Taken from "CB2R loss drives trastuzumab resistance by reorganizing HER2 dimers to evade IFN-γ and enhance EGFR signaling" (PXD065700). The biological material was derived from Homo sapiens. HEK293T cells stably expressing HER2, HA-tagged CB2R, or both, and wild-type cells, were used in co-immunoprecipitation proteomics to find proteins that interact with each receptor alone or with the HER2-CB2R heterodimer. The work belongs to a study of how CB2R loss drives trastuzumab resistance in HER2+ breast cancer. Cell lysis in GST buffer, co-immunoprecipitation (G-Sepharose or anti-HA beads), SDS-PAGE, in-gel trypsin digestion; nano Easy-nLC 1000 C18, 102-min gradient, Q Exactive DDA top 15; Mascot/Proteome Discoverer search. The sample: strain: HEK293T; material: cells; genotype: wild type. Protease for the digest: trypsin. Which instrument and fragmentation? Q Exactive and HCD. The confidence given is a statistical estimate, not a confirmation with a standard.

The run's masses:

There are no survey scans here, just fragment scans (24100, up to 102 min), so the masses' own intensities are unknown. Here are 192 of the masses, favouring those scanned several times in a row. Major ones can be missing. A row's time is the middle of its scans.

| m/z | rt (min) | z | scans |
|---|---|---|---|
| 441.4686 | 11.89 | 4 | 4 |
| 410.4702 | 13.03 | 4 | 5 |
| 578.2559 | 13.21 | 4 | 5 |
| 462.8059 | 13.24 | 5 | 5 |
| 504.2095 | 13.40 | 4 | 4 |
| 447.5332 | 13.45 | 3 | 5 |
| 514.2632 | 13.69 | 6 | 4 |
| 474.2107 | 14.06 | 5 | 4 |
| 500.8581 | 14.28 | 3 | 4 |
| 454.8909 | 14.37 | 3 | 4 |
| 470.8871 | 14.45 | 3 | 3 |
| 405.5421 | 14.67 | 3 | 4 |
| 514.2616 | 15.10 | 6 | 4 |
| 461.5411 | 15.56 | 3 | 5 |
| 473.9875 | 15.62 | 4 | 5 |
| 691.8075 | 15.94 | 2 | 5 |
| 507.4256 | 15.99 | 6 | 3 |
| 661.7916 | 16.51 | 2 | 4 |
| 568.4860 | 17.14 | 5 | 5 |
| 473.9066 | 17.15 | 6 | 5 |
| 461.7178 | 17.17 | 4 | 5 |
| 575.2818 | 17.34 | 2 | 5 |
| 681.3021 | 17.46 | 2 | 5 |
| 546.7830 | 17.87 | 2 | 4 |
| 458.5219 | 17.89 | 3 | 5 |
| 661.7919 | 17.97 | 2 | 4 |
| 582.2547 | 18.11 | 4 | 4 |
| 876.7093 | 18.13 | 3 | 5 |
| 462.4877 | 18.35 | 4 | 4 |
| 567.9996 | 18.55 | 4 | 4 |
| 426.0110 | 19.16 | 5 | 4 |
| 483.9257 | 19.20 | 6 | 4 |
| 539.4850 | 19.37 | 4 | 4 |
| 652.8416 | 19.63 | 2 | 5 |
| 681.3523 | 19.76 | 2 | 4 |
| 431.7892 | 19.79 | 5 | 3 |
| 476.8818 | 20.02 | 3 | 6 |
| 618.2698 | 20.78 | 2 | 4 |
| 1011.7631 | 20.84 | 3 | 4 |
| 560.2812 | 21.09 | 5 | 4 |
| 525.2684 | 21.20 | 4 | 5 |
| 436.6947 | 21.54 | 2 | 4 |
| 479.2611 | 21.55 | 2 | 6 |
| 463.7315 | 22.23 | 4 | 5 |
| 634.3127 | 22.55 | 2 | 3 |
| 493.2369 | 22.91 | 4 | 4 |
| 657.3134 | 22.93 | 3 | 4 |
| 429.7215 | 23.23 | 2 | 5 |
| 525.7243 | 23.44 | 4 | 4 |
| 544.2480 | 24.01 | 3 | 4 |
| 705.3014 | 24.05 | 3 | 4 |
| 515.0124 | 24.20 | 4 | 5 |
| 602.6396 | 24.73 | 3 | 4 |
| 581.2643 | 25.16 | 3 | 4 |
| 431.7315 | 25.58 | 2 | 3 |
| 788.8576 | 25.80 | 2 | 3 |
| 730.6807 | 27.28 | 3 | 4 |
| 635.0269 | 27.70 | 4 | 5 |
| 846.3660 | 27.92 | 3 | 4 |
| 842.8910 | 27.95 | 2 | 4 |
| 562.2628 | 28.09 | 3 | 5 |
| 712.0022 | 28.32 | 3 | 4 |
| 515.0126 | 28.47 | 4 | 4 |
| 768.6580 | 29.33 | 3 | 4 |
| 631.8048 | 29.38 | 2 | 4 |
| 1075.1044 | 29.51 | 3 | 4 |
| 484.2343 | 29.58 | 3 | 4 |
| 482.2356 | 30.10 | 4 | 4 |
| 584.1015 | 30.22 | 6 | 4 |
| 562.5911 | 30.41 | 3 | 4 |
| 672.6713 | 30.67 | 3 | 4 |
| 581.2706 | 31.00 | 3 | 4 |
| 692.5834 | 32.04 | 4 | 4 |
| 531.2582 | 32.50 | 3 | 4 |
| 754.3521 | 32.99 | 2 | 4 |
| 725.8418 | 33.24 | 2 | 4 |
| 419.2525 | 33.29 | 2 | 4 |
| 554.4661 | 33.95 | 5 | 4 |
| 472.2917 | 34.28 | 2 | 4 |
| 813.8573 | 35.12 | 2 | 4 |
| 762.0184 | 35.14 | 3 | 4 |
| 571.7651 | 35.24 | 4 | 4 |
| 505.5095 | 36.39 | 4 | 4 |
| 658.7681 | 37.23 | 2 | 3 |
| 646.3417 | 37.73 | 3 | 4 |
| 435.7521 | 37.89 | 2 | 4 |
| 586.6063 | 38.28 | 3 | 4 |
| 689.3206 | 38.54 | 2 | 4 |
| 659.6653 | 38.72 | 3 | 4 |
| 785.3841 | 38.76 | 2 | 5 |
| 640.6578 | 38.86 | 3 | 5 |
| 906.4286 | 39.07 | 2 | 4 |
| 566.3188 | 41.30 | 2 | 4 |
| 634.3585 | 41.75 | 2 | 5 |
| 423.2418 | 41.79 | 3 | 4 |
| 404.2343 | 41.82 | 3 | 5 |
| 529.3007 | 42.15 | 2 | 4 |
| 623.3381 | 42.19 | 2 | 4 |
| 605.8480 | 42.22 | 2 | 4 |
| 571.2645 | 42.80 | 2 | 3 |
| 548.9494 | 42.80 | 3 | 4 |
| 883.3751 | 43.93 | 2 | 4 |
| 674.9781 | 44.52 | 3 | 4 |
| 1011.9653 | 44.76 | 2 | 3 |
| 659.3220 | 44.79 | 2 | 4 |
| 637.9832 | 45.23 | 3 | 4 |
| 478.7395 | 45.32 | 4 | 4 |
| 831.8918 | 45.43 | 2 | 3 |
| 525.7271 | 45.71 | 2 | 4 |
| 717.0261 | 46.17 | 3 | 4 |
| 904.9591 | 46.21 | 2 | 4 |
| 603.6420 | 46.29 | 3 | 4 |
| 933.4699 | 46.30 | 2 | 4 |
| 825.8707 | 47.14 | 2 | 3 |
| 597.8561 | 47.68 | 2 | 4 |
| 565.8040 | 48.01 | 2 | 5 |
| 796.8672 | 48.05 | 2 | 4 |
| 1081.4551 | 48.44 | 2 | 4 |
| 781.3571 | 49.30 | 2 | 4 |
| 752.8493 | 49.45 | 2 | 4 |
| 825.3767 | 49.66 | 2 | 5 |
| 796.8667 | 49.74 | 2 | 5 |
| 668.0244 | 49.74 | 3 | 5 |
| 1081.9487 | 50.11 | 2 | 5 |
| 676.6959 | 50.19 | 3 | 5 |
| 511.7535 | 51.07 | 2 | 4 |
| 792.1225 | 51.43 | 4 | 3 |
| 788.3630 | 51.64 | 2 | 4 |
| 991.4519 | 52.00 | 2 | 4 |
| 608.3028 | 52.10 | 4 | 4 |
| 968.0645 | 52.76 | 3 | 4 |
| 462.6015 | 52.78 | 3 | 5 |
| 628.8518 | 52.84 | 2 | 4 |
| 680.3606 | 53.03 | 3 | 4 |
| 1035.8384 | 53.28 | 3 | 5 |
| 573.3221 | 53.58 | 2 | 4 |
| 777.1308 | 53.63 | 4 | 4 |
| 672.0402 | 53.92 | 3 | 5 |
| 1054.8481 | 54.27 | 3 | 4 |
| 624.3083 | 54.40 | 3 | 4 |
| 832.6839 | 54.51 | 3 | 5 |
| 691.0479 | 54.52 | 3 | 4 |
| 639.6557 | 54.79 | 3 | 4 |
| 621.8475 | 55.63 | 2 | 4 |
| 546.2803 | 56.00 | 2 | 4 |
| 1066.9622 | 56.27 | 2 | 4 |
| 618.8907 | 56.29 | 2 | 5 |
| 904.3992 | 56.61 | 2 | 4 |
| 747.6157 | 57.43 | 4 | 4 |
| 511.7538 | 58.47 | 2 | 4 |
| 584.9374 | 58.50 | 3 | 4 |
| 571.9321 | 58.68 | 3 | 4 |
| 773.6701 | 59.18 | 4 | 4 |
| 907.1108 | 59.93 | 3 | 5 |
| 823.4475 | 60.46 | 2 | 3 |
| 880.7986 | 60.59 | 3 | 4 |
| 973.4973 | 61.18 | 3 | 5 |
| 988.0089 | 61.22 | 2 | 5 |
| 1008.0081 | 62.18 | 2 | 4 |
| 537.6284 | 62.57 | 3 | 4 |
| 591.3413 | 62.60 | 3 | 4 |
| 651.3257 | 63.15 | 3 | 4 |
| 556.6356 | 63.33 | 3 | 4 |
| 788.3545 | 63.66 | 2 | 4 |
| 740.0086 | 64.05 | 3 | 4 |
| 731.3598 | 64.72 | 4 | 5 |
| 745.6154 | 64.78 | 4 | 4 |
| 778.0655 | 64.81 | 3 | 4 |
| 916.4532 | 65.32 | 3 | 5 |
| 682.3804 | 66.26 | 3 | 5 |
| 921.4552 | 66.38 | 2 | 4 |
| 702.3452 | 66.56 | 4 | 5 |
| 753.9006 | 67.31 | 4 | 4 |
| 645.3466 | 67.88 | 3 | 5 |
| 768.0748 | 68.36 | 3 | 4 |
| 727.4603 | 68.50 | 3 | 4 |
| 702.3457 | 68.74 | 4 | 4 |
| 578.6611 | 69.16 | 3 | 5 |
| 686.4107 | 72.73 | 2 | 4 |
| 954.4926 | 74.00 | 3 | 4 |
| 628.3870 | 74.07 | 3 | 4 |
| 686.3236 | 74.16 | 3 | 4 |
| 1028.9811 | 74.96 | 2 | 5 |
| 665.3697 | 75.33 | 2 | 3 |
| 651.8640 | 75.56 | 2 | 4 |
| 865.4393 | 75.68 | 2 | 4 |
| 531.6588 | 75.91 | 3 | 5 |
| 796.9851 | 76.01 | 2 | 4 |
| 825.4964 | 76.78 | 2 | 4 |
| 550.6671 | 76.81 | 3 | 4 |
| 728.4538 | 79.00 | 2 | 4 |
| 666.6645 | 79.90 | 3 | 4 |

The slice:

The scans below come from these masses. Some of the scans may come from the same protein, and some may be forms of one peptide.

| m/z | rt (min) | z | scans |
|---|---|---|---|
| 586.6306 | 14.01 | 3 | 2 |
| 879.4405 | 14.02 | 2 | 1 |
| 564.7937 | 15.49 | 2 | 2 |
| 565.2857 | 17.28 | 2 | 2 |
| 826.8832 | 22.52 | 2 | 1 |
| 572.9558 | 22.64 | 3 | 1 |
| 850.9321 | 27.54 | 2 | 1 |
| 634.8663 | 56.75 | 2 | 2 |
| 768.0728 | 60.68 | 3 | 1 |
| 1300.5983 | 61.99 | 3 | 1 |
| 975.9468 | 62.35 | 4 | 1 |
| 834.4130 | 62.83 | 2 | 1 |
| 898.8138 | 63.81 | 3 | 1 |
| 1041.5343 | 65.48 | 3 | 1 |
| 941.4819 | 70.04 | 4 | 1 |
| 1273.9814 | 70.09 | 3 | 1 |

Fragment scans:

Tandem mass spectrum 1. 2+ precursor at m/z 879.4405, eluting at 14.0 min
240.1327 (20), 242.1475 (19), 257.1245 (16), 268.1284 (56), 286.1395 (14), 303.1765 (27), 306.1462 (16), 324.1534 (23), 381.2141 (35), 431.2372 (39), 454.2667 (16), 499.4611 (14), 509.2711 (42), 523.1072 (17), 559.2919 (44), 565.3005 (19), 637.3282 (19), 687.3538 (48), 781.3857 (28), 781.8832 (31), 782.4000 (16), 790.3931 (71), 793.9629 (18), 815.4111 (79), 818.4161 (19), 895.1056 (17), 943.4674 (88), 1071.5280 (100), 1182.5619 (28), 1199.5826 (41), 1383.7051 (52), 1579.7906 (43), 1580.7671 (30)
Assignments:
y2: 303.1765
y3: 431.2372
y11: 1383.7051
b5: 559.2919
b6: 687.3538
b7: 815.4111
b8: 943.4674
b9: 1071.5280
b10: 1199.5826
b10-NH3: 1182.5619
int. QQ: 257.1245
Interpretation: (cam)-MVSALQQQQQQQQR
Posterior probability: 50%
Runners-up: M(cam)VSALQQQQQQQQR (10%)
Localization is not certain.
From: Trinucleotide repeat-containing gene 6B protein (TNRC6B, Q9UPQ9), if the peptide is right

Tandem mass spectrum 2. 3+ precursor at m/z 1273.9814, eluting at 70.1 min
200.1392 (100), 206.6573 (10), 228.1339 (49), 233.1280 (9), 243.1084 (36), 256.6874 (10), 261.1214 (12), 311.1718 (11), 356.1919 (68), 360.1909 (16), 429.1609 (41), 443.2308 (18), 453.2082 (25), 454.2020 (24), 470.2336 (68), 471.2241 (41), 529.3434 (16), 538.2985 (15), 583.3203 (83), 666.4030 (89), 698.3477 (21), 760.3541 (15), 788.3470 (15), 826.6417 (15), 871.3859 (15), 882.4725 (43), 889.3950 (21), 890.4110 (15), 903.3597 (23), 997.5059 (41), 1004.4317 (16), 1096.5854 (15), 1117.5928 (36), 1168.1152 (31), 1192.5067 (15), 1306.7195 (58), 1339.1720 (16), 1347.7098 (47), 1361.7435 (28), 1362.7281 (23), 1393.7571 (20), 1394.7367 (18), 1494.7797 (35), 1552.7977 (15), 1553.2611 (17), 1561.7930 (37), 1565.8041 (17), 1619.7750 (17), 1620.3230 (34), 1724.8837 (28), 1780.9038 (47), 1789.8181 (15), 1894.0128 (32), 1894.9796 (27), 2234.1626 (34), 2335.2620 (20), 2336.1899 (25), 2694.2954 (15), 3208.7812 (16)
Assignments:
y4: 529.3434
y5: 666.4030
y7: 882.4725
y8: 997.5059
y9: 1096.5854
y11: 1306.7195
y12: 1393.7571
y13: 1494.7797
y14: 1565.8041
y17: 1780.9038
y18: 1894.0128
y22: 2234.1626
y22^2: 1117.5928
y23: 2335.2620
y23^2: 1168.1152
y26^2: 1347.7098
y30^2: 1561.7930
b2: 228.1339
b3: 356.1919
b4: 470.2336
b5: 583.3203
b6: 698.3477
y26-NH3^2: 1339.1720
y30-H2O^2: 1552.7977
y30-NH3^2: 1553.2611
b4-NH3: 453.2082
a2: 200.1392
int. PY-CO: 233.1280
int. QN: 243.1084
int. PY: 261.1214
int. PYV: 360.1909
int. DPES: 429.1609
Interpretation: (cam)-GIQNIDPESDPYVTPGSVLGGTATSPIVDTDHQLLR
Posterior probability: 70%
From: Trinucleotide repeat-containing gene 6B protein (TNRC6B, Q9UPQ9), if the peptide is right

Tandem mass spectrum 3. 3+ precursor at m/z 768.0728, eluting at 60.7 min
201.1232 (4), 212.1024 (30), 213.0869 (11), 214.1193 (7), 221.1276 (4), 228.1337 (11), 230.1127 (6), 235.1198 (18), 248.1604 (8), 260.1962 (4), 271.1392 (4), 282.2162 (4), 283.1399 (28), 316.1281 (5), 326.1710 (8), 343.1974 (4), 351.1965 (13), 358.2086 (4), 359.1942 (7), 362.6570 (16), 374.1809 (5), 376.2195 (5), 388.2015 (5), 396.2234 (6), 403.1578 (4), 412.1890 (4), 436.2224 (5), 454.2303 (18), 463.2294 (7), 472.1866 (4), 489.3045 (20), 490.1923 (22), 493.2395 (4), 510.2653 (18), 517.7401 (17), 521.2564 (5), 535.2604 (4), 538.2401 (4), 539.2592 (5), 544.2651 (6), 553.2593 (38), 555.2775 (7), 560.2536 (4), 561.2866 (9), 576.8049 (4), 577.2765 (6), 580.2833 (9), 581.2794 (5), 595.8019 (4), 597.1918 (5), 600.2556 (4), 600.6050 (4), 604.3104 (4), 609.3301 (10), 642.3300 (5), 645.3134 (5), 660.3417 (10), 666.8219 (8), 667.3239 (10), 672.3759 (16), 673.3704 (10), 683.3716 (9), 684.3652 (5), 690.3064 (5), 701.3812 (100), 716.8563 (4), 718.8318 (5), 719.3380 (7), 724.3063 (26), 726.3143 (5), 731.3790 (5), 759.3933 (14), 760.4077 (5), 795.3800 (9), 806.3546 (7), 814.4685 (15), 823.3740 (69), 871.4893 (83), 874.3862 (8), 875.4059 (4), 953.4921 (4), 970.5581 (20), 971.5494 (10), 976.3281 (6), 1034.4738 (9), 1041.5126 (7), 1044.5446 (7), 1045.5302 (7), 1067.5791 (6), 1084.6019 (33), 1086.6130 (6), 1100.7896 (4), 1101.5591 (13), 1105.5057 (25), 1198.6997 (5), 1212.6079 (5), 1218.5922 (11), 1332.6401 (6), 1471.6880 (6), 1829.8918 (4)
Assignments:
y2: 248.1604
y3: 376.2195
y4: 489.3045
y6: 701.3812
y6^2: 351.1965
y7: 814.4685
y8: 871.4893
y9: 970.5581
y10: 1084.6019
b2: 235.1198
b4: 463.2294
b5: 577.2765
b6: 724.3063
b6^2: 362.6570
b7: 823.3740
b7^2: 412.1890
b9: 1034.4738
b9^2: 517.7401
b10: 1105.5057
b10^2: 553.2593
b11: 1218.5922
b12: 1332.6401
b12^2: 666.8219
y3-H2O: 358.2086
y3-NH3: 359.1942
y6-H2O: 683.3716
y6-NH3: 684.3652
y10-NH3: 1067.5791
b5-NH3: 560.2536
b7-NH3: 806.3546
b10-CH4SO: 1041.5126
b14-NH3: 1471.6880
a7: 795.3800
int. PN: 212.1024
int. PD: 213.0869
int. NV: 214.1193
int. LN: 228.1337
int. QT: 230.1127
int. NVG: 271.1392
int. PNA: 283.1399
int. LPD: 326.1710
int. LQT: 343.1974
int. PNAL: 396.2234
int. PDLQ: 454.2303
int. PNALN: 510.2653
int. PDLQT: 555.2775
b12^2 M+1: 667.3239
Interpretation: PHLDNM(ox)VPNALNVGLPDLQTK
Posterior probability: 99%
From: Trinucleotide repeat-containing gene 6B protein (TNRC6B, Q9UPQ9)

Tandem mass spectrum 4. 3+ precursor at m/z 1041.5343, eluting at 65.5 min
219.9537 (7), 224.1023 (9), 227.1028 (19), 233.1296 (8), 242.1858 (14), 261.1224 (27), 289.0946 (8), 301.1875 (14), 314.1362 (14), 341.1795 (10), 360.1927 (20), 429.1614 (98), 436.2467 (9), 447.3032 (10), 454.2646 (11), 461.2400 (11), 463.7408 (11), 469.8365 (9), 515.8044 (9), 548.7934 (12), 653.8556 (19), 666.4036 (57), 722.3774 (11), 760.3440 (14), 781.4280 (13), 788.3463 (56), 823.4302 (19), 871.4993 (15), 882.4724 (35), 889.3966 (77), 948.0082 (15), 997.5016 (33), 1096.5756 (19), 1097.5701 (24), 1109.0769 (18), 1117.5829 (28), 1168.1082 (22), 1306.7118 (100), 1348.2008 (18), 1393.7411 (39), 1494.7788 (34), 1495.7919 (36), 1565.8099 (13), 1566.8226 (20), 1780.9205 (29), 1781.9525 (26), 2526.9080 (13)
Assignments:
y5: 666.4036
y6: 781.4280
y7: 882.4724
y8: 997.5016
y9: 1096.5756
y9^2: 548.7934
y11: 1306.7118
y11^2: 653.8556
y12: 1393.7411
y13: 1494.7788
y14: 1565.8099
y17: 1780.9205
y22^2: 1117.5829
y23^2: 1168.1082
b2: 227.1028
b3: 314.1362
b4: 429.1614
b7: 788.3463
b8: 889.3966
y22-NH3^2: 1109.0769
int. PY-CO: 233.1296
int. PY: 261.1224
int. PGSV: 341.1795
int. PYV: 360.1927
int. PGSVL: 454.2646
int. PYVT: 461.2400
y9 M+1: 1097.5701
y13 M+1: 1495.7919
y14 M+1: 1566.8226
Interpretation: PESDPYVTPGSVLGGTATSPIVDTDHQLLR
Posterior probability: 99%
From: Trinucleotide repeat-containing gene 6B protein (TNRC6B, Q9UPQ9)

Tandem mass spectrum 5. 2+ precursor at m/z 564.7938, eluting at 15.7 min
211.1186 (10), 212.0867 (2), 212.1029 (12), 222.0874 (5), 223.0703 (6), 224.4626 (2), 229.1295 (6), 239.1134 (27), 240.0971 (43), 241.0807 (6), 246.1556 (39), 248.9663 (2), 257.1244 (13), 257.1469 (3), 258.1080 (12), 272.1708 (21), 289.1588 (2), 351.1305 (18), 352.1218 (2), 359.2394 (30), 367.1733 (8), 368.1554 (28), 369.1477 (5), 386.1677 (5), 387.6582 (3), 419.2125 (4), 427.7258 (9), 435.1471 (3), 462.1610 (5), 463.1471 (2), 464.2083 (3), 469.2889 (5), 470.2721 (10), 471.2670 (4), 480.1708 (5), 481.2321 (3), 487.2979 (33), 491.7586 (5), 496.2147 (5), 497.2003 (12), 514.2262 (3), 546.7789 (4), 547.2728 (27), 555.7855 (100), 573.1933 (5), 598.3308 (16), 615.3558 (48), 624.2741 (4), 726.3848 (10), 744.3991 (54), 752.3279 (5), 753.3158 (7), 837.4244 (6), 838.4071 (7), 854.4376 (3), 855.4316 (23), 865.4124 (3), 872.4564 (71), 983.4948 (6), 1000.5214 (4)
Assignments:
y2: 246.1556
y3: 359.2394
y4: 487.2979
y5: 615.3558
y6: 744.3991
y7: 872.4564
y8: 1000.5214
b2: 257.1244
b4: 514.2262
y4-H2O: 469.2889
y4-NH3: 470.2721
y5-NH3: 598.3308
y6-H2O: 726.3848
y7-NH3: 855.4316
y7-H2O^2: 427.7258
y8-NH3: 983.4948
y8-H2O^2: 491.7586
b2-H2O: 239.1134
b2-NH3: 240.0971
b3-H2O: 367.1733
b3-NH3: 368.1554
b4-H2O: 496.2147
b4-NH3: 497.2003
b5-H2O: 624.2741
b6-H2O: 752.3279
b6-NH3: 753.3158
b7-H2O: 865.4124
a2: 229.1295
parent-H2O^2: 555.7855
int. QE: 258.1080
int. QQE: 386.1677
Interpretation: QQQEQQLAR
Posterior probability: 99%
From: Trinucleotide repeat-containing gene 6B protein (TNRC6B, Q9UPQ9)

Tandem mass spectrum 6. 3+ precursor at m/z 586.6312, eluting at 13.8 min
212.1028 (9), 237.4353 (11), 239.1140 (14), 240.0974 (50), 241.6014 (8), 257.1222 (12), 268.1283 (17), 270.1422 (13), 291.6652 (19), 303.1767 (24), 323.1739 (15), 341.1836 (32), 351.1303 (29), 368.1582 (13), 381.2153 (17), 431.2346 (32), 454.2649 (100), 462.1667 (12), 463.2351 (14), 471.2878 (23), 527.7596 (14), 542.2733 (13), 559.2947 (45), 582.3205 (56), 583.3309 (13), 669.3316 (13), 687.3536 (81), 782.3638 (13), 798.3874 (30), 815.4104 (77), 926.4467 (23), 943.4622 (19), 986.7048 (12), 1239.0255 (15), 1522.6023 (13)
Assignments:
y2: 303.1767
y3: 431.2346
b5: 559.2947
b6: 687.3536
b7: 815.4104
b8: 943.4622
y4-NH3: 542.2733
y8-NH3^2: 527.7596
b6-H2O: 669.3316
b7-NH3: 798.3874
b8-NH3: 926.4467
int. QQ: 257.1222
Interpretation: (cam)-MVSALQQQQQQQQR
Posterior probability: 30%
From: Trinucleotide repeat-containing gene 6B protein (TNRC6B, Q9UPQ9), if the peptide is right

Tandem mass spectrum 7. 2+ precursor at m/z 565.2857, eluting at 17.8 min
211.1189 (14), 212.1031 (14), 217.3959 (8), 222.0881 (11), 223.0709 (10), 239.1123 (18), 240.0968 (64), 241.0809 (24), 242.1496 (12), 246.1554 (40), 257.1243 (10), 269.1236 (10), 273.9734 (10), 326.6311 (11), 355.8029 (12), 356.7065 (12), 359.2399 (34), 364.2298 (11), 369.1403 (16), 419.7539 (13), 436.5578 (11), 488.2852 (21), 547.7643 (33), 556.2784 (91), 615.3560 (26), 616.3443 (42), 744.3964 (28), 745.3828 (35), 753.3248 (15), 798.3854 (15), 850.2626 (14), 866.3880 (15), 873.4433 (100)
Compared with scan 5, the neutral mass is about 0.98 Da heavier. Recurring here: scan 5's b2, y2 and y3. Moved by the same mass: that scan's y4 to 488.2852, y5 to 616.3443, y6 to 745.3828, y7 to 873.4433.
Assignments:
y2: 246.1554
y3: 359.2399
y4: 488.2852
y5: 616.3443
y6: 745.3828
y7: 873.4433
b2: 257.1243
b2-H2O: 239.1123
b2-NH3: 240.0968
parent-H2O^2: 556.2784
Interpretation: QQQEQQ(deam)LAR
Posterior probability: 60%
Runners-up: QQQ(deam)EQQLAR (35%)
Localization is not certain.
From: Trinucleotide repeat-containing gene 6B protein (TNRC6B, Q9UPQ9)

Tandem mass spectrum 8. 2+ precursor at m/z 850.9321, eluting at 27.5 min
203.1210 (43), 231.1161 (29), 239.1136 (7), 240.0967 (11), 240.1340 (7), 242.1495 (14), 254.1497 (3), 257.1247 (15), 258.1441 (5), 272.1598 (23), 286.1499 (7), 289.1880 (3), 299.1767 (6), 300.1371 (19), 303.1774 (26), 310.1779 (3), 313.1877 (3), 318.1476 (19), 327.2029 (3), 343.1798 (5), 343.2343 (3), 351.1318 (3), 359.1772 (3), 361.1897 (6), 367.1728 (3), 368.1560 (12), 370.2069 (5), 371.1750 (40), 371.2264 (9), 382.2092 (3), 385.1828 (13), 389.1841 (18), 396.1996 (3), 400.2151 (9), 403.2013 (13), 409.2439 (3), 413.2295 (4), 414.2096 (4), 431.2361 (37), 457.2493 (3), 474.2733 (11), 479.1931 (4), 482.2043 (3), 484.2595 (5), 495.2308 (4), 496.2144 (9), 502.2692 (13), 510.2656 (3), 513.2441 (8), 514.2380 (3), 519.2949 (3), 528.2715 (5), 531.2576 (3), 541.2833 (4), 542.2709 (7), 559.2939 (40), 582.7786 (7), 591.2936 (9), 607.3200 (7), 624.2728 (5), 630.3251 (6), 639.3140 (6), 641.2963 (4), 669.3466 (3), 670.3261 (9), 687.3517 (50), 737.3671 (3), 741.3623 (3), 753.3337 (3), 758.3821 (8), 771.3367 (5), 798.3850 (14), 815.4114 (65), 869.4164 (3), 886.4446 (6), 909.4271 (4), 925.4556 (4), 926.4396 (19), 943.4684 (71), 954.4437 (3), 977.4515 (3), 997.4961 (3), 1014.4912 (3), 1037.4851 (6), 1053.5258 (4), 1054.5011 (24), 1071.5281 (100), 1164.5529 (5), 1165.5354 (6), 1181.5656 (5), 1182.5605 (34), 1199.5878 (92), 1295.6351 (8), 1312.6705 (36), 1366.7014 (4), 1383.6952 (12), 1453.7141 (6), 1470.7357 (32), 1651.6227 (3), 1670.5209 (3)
Assignments:
y2: 303.1774
y3: 431.2361
y4: 559.2939
y5: 687.3517
y6: 815.4114
y7: 943.4684
y8: 1071.5281
y9: 1199.5878
y10: 1312.6705
y11: 1383.6952
y12: 1470.7357
b2: 231.1161
b3: 318.1476
b4: 389.1841
b5: 502.2692
b6: 630.3251
b7: 758.3821
b8: 886.4446
y2-NH3: 286.1499
y3-NH3: 414.2096
y4-H2O: 541.2833
y4-NH3: 542.2709
y5-NH3: 670.3261
y6-NH3: 798.3850
y7-NH3: 926.4396
y8-NH3: 1054.5011
y9-NH3: 1182.5605
y10-NH3: 1295.6351
y12-NH3: 1453.7141
b3-H2O: 300.1371
b4-H2O: 371.1750
b5-H2O: 484.2595
b7-NH3: 741.3623
b8-NH3: 869.4164
a2: 203.1210
a4: 361.1897
a5: 474.2733
int. VSA-H2O: 240.1340
int. LQ: 242.1495
int. SAL-H2O: 254.1497
int. QQ: 257.1247
int. VSA: 258.1441
int. SAL: 272.1598
int. ALQ: 313.1877
int. LQQ: 370.2069
int. VSAL: 371.2264
int. QQQ: 385.1828
int. SALQ: 400.2151
int. QQQQ: 513.2441
Interpretation: MVSALQQQQQQQQR
Posterior probability: 99%
From: Trinucleotide repeat-containing gene 6B protein (TNRC6B, Q9UPQ9)

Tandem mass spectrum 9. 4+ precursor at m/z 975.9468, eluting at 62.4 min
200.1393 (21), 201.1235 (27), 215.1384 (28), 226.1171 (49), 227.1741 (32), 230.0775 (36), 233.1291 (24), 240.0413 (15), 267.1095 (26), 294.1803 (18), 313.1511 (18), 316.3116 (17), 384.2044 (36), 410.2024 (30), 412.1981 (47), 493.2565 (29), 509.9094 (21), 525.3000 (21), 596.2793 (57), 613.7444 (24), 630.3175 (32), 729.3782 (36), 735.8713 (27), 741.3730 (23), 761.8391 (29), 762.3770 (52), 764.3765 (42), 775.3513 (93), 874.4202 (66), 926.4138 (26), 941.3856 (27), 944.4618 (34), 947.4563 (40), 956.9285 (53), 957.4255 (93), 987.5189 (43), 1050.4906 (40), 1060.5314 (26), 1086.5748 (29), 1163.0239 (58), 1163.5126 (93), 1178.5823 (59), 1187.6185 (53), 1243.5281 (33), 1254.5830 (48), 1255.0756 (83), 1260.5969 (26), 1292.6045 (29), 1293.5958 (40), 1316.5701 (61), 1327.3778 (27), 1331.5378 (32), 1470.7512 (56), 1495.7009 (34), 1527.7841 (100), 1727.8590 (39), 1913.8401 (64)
Assignments:
y5: 493.2565
y6: 630.3175
y7: 729.3782
y9: 944.4618
y11: 1178.5823
y12: 1293.5958
y18: 1913.8401
y18^2: 957.4255
y22^2: 1163.0239
y24^2: 1255.0756
b2: 230.0775
y2-H2O: 200.1393
y2-NH3: 201.1235
y15-NH3^2: 775.3513
int. PGA: 226.1171
int. SPGA: 313.1511
int. PSPGA: 410.2024
int. PGAW: 412.1981
int. PSPGAW: 596.2793
Interpretation: DNTTGSNSSLNTSLPSPGAWPYSASDN(deam)SFTNVHSTSAK
Posterior probability: 80%
From: Trinucleotide repeat-containing gene 6B protein (TNRC6B, Q9UPQ9), if the peptide is right

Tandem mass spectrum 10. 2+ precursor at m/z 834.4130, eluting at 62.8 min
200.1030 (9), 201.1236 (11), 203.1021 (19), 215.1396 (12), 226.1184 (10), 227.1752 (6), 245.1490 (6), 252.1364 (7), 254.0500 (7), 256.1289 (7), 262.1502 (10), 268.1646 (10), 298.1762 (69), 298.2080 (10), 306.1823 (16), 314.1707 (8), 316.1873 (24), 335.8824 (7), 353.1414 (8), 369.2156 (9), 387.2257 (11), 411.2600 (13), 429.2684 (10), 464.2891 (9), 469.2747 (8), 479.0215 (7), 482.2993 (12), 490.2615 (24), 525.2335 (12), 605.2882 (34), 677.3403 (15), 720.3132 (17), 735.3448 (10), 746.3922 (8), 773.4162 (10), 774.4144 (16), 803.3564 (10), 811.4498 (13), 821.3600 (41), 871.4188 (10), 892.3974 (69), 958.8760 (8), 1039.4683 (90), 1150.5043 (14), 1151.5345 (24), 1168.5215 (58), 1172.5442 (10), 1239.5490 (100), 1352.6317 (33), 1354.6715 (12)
Assignments:
y2: 262.1502
y4: 490.2615
y5: 605.2882
y6: 720.3132
y7: 821.3600
y8: 892.3974
y9: 1039.4683
y10: 1168.5215
y11: 1239.5490
y12: 1352.6317
b2: 203.1021
b3: 316.1873
b4: 429.2684
y7-H2O: 803.3564
y10-H2O: 1150.5043
b3-H2O: 298.1762
b4-H2O: 411.2600
b5-H2O: 482.2993
int. TI: 215.1396
int. IL: 227.1752
int. LAE: 314.1707
Interpretation: TTILAEFATDDEVSR
Posterior probability: 99%
From: Trinucleotide repeat-containing gene 6B protein (TNRC6B, Q9UPQ9)

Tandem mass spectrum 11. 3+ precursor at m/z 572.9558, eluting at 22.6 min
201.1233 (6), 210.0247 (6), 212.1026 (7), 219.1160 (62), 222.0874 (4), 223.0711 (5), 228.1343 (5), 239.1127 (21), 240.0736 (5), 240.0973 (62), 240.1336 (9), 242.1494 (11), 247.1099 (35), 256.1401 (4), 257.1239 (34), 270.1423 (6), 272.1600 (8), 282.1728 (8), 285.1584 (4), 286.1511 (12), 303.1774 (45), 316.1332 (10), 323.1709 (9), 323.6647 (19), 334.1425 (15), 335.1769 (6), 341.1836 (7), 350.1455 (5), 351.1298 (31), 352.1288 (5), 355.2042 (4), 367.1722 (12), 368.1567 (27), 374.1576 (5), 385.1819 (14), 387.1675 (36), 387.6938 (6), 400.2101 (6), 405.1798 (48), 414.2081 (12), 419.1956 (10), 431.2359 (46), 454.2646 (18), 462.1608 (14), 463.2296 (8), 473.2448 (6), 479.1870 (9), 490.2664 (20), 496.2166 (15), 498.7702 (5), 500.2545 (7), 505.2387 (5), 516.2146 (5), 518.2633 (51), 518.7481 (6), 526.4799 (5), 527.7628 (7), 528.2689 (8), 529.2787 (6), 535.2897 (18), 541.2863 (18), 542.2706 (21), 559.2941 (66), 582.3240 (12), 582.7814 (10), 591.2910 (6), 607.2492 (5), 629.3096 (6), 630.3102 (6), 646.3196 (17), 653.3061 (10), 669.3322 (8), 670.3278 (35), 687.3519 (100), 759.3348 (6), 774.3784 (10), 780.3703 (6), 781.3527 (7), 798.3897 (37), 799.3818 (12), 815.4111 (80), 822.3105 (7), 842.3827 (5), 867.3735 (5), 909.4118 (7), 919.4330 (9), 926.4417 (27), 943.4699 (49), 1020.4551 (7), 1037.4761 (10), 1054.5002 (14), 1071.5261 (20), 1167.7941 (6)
Relative to scan 8, the neutral mass is about 16.00 Da heavier. Recurring here: that scan's y2, y3, y4, y5, y6, y7 and y8. Moved by the same mass: that scan's b2 to 247.1099, b3 to 334.1425, b4 to 405.1798, b5 to 518.2633, b6 to 646.3196.
Assignments:
y2: 303.1774
y3: 431.2359
y4: 559.2941
y5: 687.3519
y6: 815.4111
y7: 943.4699
y8: 1071.5261
b2: 247.1099
b3: 334.1425
b4: 405.1798
b5: 518.2633
b6: 646.3196
b7: 774.3784
y2-NH3: 286.1511
y3-NH3: 414.2081
y4-H2O: 541.2863
y4-NH3: 542.2706
y5-NH3: 670.3278
y6-NH3: 798.3897
y7-NH3: 926.4417
y8-NH3: 1054.5002
b3-CH4SO: 270.1423
b3-H2O: 316.1332
b4-CH4SO: 341.1836
b4-H2O: 387.1675
b5-CH4SO: 454.2646
b5-H2O: 500.2545
b6-CH4SO: 582.3240
a2: 219.1160
a5: 490.2664
int. LQ: 242.1494
int. QQ: 257.1239
int. SAL: 272.1600
int. QQQ: 385.1819
Interpretation: M(ox)VSALQQQQQQQQR
Posterior probability: 99%
From: Trinucleotide repeat-containing gene 6B protein (TNRC6B, Q9UPQ9)

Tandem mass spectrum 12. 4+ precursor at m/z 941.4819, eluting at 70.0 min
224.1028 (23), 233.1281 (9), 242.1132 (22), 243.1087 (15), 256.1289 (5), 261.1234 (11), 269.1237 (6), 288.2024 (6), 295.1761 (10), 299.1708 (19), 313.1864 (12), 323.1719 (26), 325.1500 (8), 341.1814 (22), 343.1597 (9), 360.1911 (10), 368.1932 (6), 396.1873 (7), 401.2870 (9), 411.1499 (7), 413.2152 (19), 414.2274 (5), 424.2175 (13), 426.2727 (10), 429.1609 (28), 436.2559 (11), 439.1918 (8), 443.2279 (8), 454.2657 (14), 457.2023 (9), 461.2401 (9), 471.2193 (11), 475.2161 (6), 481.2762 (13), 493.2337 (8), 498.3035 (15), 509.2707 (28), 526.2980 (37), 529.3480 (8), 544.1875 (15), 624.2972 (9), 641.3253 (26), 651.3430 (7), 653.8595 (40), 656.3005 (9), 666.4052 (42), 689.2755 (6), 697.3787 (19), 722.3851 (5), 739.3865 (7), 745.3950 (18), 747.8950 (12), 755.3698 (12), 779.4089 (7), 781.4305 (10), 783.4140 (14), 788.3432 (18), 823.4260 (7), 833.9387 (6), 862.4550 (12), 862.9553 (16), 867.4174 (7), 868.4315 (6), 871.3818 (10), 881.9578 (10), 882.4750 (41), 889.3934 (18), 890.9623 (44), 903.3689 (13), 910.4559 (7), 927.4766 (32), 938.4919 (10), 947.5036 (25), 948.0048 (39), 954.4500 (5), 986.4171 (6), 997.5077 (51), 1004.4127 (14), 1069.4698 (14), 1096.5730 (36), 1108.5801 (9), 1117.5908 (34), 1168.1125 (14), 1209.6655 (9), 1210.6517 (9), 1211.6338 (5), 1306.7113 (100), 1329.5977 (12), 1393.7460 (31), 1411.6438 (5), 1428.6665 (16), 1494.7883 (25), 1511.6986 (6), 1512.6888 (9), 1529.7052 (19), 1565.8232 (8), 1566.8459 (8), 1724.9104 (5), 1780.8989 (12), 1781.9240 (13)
Compared with scan 4, the neutral mass is about 640.32 Da heavier. The peaks in common include scan 4's y11, y11^2, y12, y13, y14, y17, y22^2 and y23^2. Moved by the same mass: that scan's b2 to 867.4174 (b8 here), b3 to 954.4500 (b9 here), b4 to 1069.4698 (b10 here), b7 to 1428.6665 (b13 here), b8 to 1529.7052 (b14 here).
Assignments:
y2: 288.2024
y3: 401.2870
y4: 529.3480
y5: 666.4052
y6: 781.4305
y7: 882.4750
y8: 997.5077
y9: 1096.5730
y10: 1209.6655
y11: 1306.7113
y11^2: 653.8595
y12: 1393.7460
y12^2: 697.3787
y13: 1494.7883
y13^2: 747.8950
y14: 1565.8232
y14^2: 783.4140
y15^2: 833.9387
y16^2: 862.4550
y17: 1780.8989
y17^2: 890.9623
y18^2: 947.5036
y22^2: 1117.5908
y22^3: 745.3950
y23^2: 1168.1125
b3: 299.1708
b4: 413.2152
b5: 526.2980
b6: 641.3253
b8: 867.4174
b9: 954.4500
b10: 1069.4698
b12: 1329.5977
b13: 1428.6665
b14: 1529.7052
y13-NH3^2: 739.3865
y17-H2O^2: 881.9578
y18-H2O^2: 938.4919
y22-H2O^2: 1108.5801
b4-NH3: 396.1873
b5-NH3: 509.2707
b6-NH3: 624.2972
b13-NH3: 1411.6438
b14-H2O: 1511.6986
b14-NH3: 1512.6888
a5: 498.3035
int. PGS-H2O: 224.1028
int. PY-CO: 233.1281
int. PGS: 242.1132
int. QN: 243.1087
int. TPG: 256.1289
int. PY: 261.1234
int. PGSV: 341.1814
int. NID: 343.1597
int. PYV: 360.1911
int. DPES: 429.1609
int. PGSVL: 454.2657
int. PYVT: 461.2401
int. QNID: 471.2193
int. DPYV: 475.2161
int. PESDPY: 689.2755
y16^2 M+1: 862.9553
y18^2 M+1: 948.0048
Interpretation: GIQNIDPESDPYVTPGSVLGGTATSPIVDTDHQLLR
Posterior probability: 99%
From: Trinucleotide repeat-containing gene 6B protein (TNRC6B, Q9UPQ9)

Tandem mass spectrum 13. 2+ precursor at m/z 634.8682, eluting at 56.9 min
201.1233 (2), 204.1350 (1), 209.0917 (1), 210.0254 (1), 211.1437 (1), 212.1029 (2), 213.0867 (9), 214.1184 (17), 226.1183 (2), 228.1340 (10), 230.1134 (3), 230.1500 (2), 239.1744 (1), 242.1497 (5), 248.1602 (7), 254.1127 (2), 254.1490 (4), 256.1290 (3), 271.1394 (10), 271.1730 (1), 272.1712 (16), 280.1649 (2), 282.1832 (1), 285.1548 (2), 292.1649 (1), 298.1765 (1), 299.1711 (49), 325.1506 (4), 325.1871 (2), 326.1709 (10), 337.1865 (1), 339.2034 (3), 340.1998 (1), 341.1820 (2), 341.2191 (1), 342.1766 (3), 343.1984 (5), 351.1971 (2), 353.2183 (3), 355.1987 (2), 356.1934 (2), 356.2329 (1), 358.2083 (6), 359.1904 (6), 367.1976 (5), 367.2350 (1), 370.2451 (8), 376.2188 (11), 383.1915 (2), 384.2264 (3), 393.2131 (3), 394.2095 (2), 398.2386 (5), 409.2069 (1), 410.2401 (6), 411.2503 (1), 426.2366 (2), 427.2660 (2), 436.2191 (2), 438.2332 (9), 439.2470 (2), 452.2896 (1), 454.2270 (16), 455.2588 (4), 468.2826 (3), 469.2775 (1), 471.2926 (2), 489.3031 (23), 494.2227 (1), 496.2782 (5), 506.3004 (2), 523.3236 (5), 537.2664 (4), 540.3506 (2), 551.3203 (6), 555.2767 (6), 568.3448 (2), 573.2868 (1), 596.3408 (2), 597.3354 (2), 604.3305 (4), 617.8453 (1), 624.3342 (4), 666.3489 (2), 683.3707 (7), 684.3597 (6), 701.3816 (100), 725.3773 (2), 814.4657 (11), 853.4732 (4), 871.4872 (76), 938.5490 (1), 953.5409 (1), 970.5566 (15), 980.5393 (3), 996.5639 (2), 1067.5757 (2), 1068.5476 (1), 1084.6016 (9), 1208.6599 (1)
Relative to scan 3, the neutral mass is about 1033.47 Da lighter. The peaks in common include that scan's y3, y4, y6, y6^2, y7, y8, y9 and y10. Shifted by that mass: scan 3's b12 to 299.1711 (b3 here).
Assignments:
y2: 248.1602
y3: 376.2188
y4: 489.3031
y5: 604.3305
y6: 701.3816
y6^2: 351.1971
y7: 814.4657
y8: 871.4872
y9: 970.5566
y10: 1084.6016
b3: 299.1711
b4: 398.2386
b5: 455.2588
b6: 568.3448
y2-H2O: 230.1500
y3-H2O: 358.2083
y3-NH3: 359.1904
y4-H2O: 471.2926
y6-H2O: 683.3707
y6-NH3: 684.3597
y8-H2O: 853.4732
y10-NH3: 1067.5757
b5-NH3: 438.2332
b6-NH3: 551.3203
a3: 271.1730
a4: 370.2451
a5: 427.2660
a6: 540.3506
int. LP: 211.1437
int. QT-H2O: 212.1029
int. PD: 213.0867
int. NV: 214.1184
int. LN: 228.1340
int. QT: 230.1134
int. LQ: 242.1497
int. NVG: 271.1394
int. LQT-H2O: 325.1871
int. LPD: 326.1709
int. LQT: 343.1984
int. VGLP: 367.2350
int. GLPD: 383.1915
int. LNVG: 384.2264
int. PDLQ: 454.2270
int. PDLQT: 555.2767
Interpretation: ALNVGLPDLQTK
Posterior probability: 99%
From: Trinucleotide repeat-containing gene 6B protein (TNRC6B, Q9UPQ9)

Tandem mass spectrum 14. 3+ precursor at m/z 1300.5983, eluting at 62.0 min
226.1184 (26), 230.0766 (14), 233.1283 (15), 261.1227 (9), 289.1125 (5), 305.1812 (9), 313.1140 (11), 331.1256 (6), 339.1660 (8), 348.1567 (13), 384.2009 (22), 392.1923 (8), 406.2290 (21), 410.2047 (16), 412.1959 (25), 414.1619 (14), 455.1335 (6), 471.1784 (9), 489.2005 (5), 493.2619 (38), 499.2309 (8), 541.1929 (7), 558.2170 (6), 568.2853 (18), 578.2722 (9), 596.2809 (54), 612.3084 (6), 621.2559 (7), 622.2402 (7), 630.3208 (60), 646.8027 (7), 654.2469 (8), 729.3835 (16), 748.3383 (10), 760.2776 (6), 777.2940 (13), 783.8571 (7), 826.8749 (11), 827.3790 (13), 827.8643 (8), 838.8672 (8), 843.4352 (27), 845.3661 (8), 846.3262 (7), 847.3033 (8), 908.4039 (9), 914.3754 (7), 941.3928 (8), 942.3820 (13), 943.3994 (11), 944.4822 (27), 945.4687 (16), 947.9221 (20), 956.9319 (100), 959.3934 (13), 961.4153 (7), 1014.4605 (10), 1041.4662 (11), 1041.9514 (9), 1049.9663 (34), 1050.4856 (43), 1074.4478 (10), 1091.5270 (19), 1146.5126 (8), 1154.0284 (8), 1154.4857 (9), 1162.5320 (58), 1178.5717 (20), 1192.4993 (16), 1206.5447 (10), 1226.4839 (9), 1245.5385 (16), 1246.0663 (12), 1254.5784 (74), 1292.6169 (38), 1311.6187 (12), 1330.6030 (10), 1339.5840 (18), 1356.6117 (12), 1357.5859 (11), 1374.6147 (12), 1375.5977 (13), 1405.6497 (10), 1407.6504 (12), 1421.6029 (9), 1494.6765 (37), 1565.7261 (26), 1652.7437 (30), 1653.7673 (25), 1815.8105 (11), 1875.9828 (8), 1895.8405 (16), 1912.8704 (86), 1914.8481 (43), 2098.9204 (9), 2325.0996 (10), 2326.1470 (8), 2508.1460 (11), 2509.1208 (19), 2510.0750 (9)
Assignments:
y3: 305.1812
y4: 406.2290
y5: 493.2619
y6: 630.3208
y7: 729.3835
y8: 843.4352
y9: 944.4822
y10: 1091.5270
y11: 1178.5717
y12: 1292.6169
y12^2: 646.8027
y13: 1407.6504
y14: 1494.6765
y15: 1565.7261
y16: 1652.7437
y16^2: 826.8749
y17: 1815.8105
y17^2: 908.4039
y18: 1912.8704
y18^2: 956.9319
y19: 2098.9204
y19^2: 1049.9663
y22^2: 1162.5320
y24: 2508.1460
y24^2: 1254.5784
b2: 230.0766
b3: 331.1256
b5: 489.2005
b8: 777.2940
b12: 1192.4993
y6-H2O: 612.3084
y18-NH3: 1895.8405
y18-H2O^2: 947.9221
y19-NH3^2: 1041.4662
y22-NH3^2: 1154.0284
y24-NH3^2: 1246.0663
y32-H2O^2: 1653.7673
b3-H2O: 313.1140
b4-H2O: 414.1619
b5-H2O: 471.1784
b6-H2O: 558.2170
b8-NH3: 760.2776
b9-H2O: 846.3262
b9-NH3: 847.3033
b10-H2O: 959.3934
b11-NH3: 1074.4478
b14-H2O: 1374.6147
b14-NH3: 1375.5977
int. PGA: 226.1184
int. PY-CO: 233.1283
int. PY: 261.1227
int. SNS: 289.1125
int. PSPG: 339.1660
int. PYS: 348.1567
int. PSPGA: 410.2047
int. PGAW: 412.1959
int. PSPGAW: 596.2809
y16^2 M+1: 827.3790
Interpretation: DNTTGSNSSLNTSLPSPGAWPYSASDNSFTNVHSTSAK
Posterior probability: 99%
From: Trinucleotide repeat-containing gene 6B protein (TNRC6B, Q9UPQ9)

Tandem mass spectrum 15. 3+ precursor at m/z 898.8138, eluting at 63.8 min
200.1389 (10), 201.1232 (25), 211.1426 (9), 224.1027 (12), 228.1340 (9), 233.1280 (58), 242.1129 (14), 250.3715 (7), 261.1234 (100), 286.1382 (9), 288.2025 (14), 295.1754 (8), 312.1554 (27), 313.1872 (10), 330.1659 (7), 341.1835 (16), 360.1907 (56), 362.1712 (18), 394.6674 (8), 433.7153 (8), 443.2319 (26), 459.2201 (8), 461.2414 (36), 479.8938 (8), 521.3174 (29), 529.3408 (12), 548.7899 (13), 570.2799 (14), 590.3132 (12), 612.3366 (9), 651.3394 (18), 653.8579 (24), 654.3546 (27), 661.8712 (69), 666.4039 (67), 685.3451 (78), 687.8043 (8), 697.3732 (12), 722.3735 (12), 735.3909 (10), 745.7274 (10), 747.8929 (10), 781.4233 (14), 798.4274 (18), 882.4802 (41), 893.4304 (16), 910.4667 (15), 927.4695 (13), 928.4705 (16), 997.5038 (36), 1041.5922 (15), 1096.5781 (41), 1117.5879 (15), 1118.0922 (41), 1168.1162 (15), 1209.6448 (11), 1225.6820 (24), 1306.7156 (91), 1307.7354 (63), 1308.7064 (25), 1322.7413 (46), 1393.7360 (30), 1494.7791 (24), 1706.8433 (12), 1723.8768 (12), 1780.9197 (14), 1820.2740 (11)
Compared with scan 4, this peptide measures about 428.16 Da lighter. Shared peaks include that scan's y9^2, y11, y11^2, y12, y13, y17, y22^2 and y23^2. Moved by the same mass: scan 4's b7 to 360.1907 (b3 here), b8 to 461.2414 (b4 here).
Assignments:
y2: 288.2025
y4: 529.3408
y5: 666.4039
y6: 781.4233
y7: 882.4802
y8: 997.5038
y9: 1096.5781
y9^2: 548.7899
y10: 1209.6448
y11: 1306.7156
y11^2: 653.8579
y12: 1393.7360
y12^2: 697.3732
y13: 1494.7791
y13^2: 747.8929
y16: 1723.8768
y17: 1780.9197
y22^2: 1117.5879
y23^2: 1168.1162
b2: 261.1234
b3: 360.1907
b4: 461.2414
y16-NH3: 1706.8433
b4-H2O: 443.2319
a2: 233.1280
int. VT: 201.1232
int. PI: 211.1426
int. PGS-H2O: 224.1027
int. LGG: 228.1340
int. PGS: 242.1129
int. TSP: 286.1382
int. PGSV: 341.1835
y11^2 M+1: 654.3546
Interpretation: PYVTPGSVLGGTATSPIVDTDHQLLR
Posterior probability: 99%
From: Trinucleotide repeat-containing gene 6B protein (TNRC6B, Q9UPQ9)

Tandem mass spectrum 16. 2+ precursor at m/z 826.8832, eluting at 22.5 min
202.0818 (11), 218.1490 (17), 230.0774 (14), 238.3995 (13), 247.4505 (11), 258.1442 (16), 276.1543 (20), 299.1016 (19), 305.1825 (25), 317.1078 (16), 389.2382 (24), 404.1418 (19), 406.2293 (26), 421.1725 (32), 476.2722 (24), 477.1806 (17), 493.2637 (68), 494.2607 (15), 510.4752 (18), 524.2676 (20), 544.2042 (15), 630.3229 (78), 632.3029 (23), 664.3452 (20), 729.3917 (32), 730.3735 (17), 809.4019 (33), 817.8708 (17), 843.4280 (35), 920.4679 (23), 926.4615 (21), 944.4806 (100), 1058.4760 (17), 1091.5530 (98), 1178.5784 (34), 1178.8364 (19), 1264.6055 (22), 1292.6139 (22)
Against scan 14, the neutral mass is about 2247.02 Da lighter. Shared peaks include scan 14's y4, y5, y6, y7, y8, y9, y11 and y12.
Assignments:
y2: 218.1490
y3: 305.1825
y4: 406.2293
y5: 493.2637
y6: 630.3229
y7: 729.3917
y8: 843.4280
y9: 944.4806
y10: 1091.5530
y11: 1178.5784
y12: 1292.6139
y9-H2O: 926.4615
b6-H2O: 544.2042
parent-H2O^2: 817.8708
int. NS: 202.0818
int. DN: 230.0774
int. SDN-H2O: 299.1016
int. SDN: 317.1078
int. SDNS: 404.1418
Interpretation: SASDNSFTNVHSTSAK
Posterior probability: 99%
From: Trinucleotide repeat-containing gene 6B protein (TNRC6B, Q9UPQ9)

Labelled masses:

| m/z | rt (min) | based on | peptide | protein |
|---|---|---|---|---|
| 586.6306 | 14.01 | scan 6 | (cam)-MVSALQQQQQQQQR (only a guess) | TNRC6B, if the peptide is right |
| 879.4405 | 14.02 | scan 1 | (cam)-MVSALQQQQQQQQR (only a guess) | TNRC6B, if the peptide is right |
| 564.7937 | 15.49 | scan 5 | QQQEQQLAR | TNRC6B |
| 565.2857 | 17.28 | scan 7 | QQQEQQ(deam)LAR (site uncertain) | TNRC6B |
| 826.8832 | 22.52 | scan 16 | SASDNSFTNVHSTSAK | TNRC6B |
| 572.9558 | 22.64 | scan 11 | M(ox)VSALQQQQQQQQR | TNRC6B |
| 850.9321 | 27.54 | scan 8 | MVSALQQQQQQQQR | TNRC6B |
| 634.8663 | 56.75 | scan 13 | ALNVGLPDLQTK | TNRC6B |
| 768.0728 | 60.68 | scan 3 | PHLDNM(ox)VPNALNVGLPDLQTK | TNRC6B |
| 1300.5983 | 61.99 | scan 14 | DNTTGSNSSLNTSLPSPGAWPYSASDNSFTNVHSTSAK | TNRC6B |
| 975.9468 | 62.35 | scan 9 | DNTTGSNSSLNTSLPSPGAWPYSASDN(deam)SFTNVHSTSAK (uncertain) | TNRC6B, if the peptide is right |
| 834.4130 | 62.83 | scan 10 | TTILAEFATDDEVSR | TNRC6B |
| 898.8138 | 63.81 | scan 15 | PYVTPGSVLGGTATSPIVDTDHQLLR | TNRC6B |
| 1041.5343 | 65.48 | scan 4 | PESDPYVTPGSVLGGTATSPIVDTDHQLLR | TNRC6B |
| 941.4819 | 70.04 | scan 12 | GIQNIDPESDPYVTPGSVLGGTATSPIVDTDHQLLR | TNRC6B |
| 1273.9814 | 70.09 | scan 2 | (cam)-GIQNIDPESDPYVTPGSVLGGTATSPIVDTDHQLLR (uncertain) | TNRC6B, if the peptide is right |

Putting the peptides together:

- Scans 3, 4, 5, 7, 8, 10, 11, 12, 13, 14, 15 and 16: 10 peptides of Trinucleotide repeat-containing gene 6B protein (TNRC6B, Q9UPQ9). These scans cover residues 1307-1329, 1345-1365, 1488-1561 and 1711-1725 of its 1833 residues. Scans 1, 2, 6 and 9 may belong here too.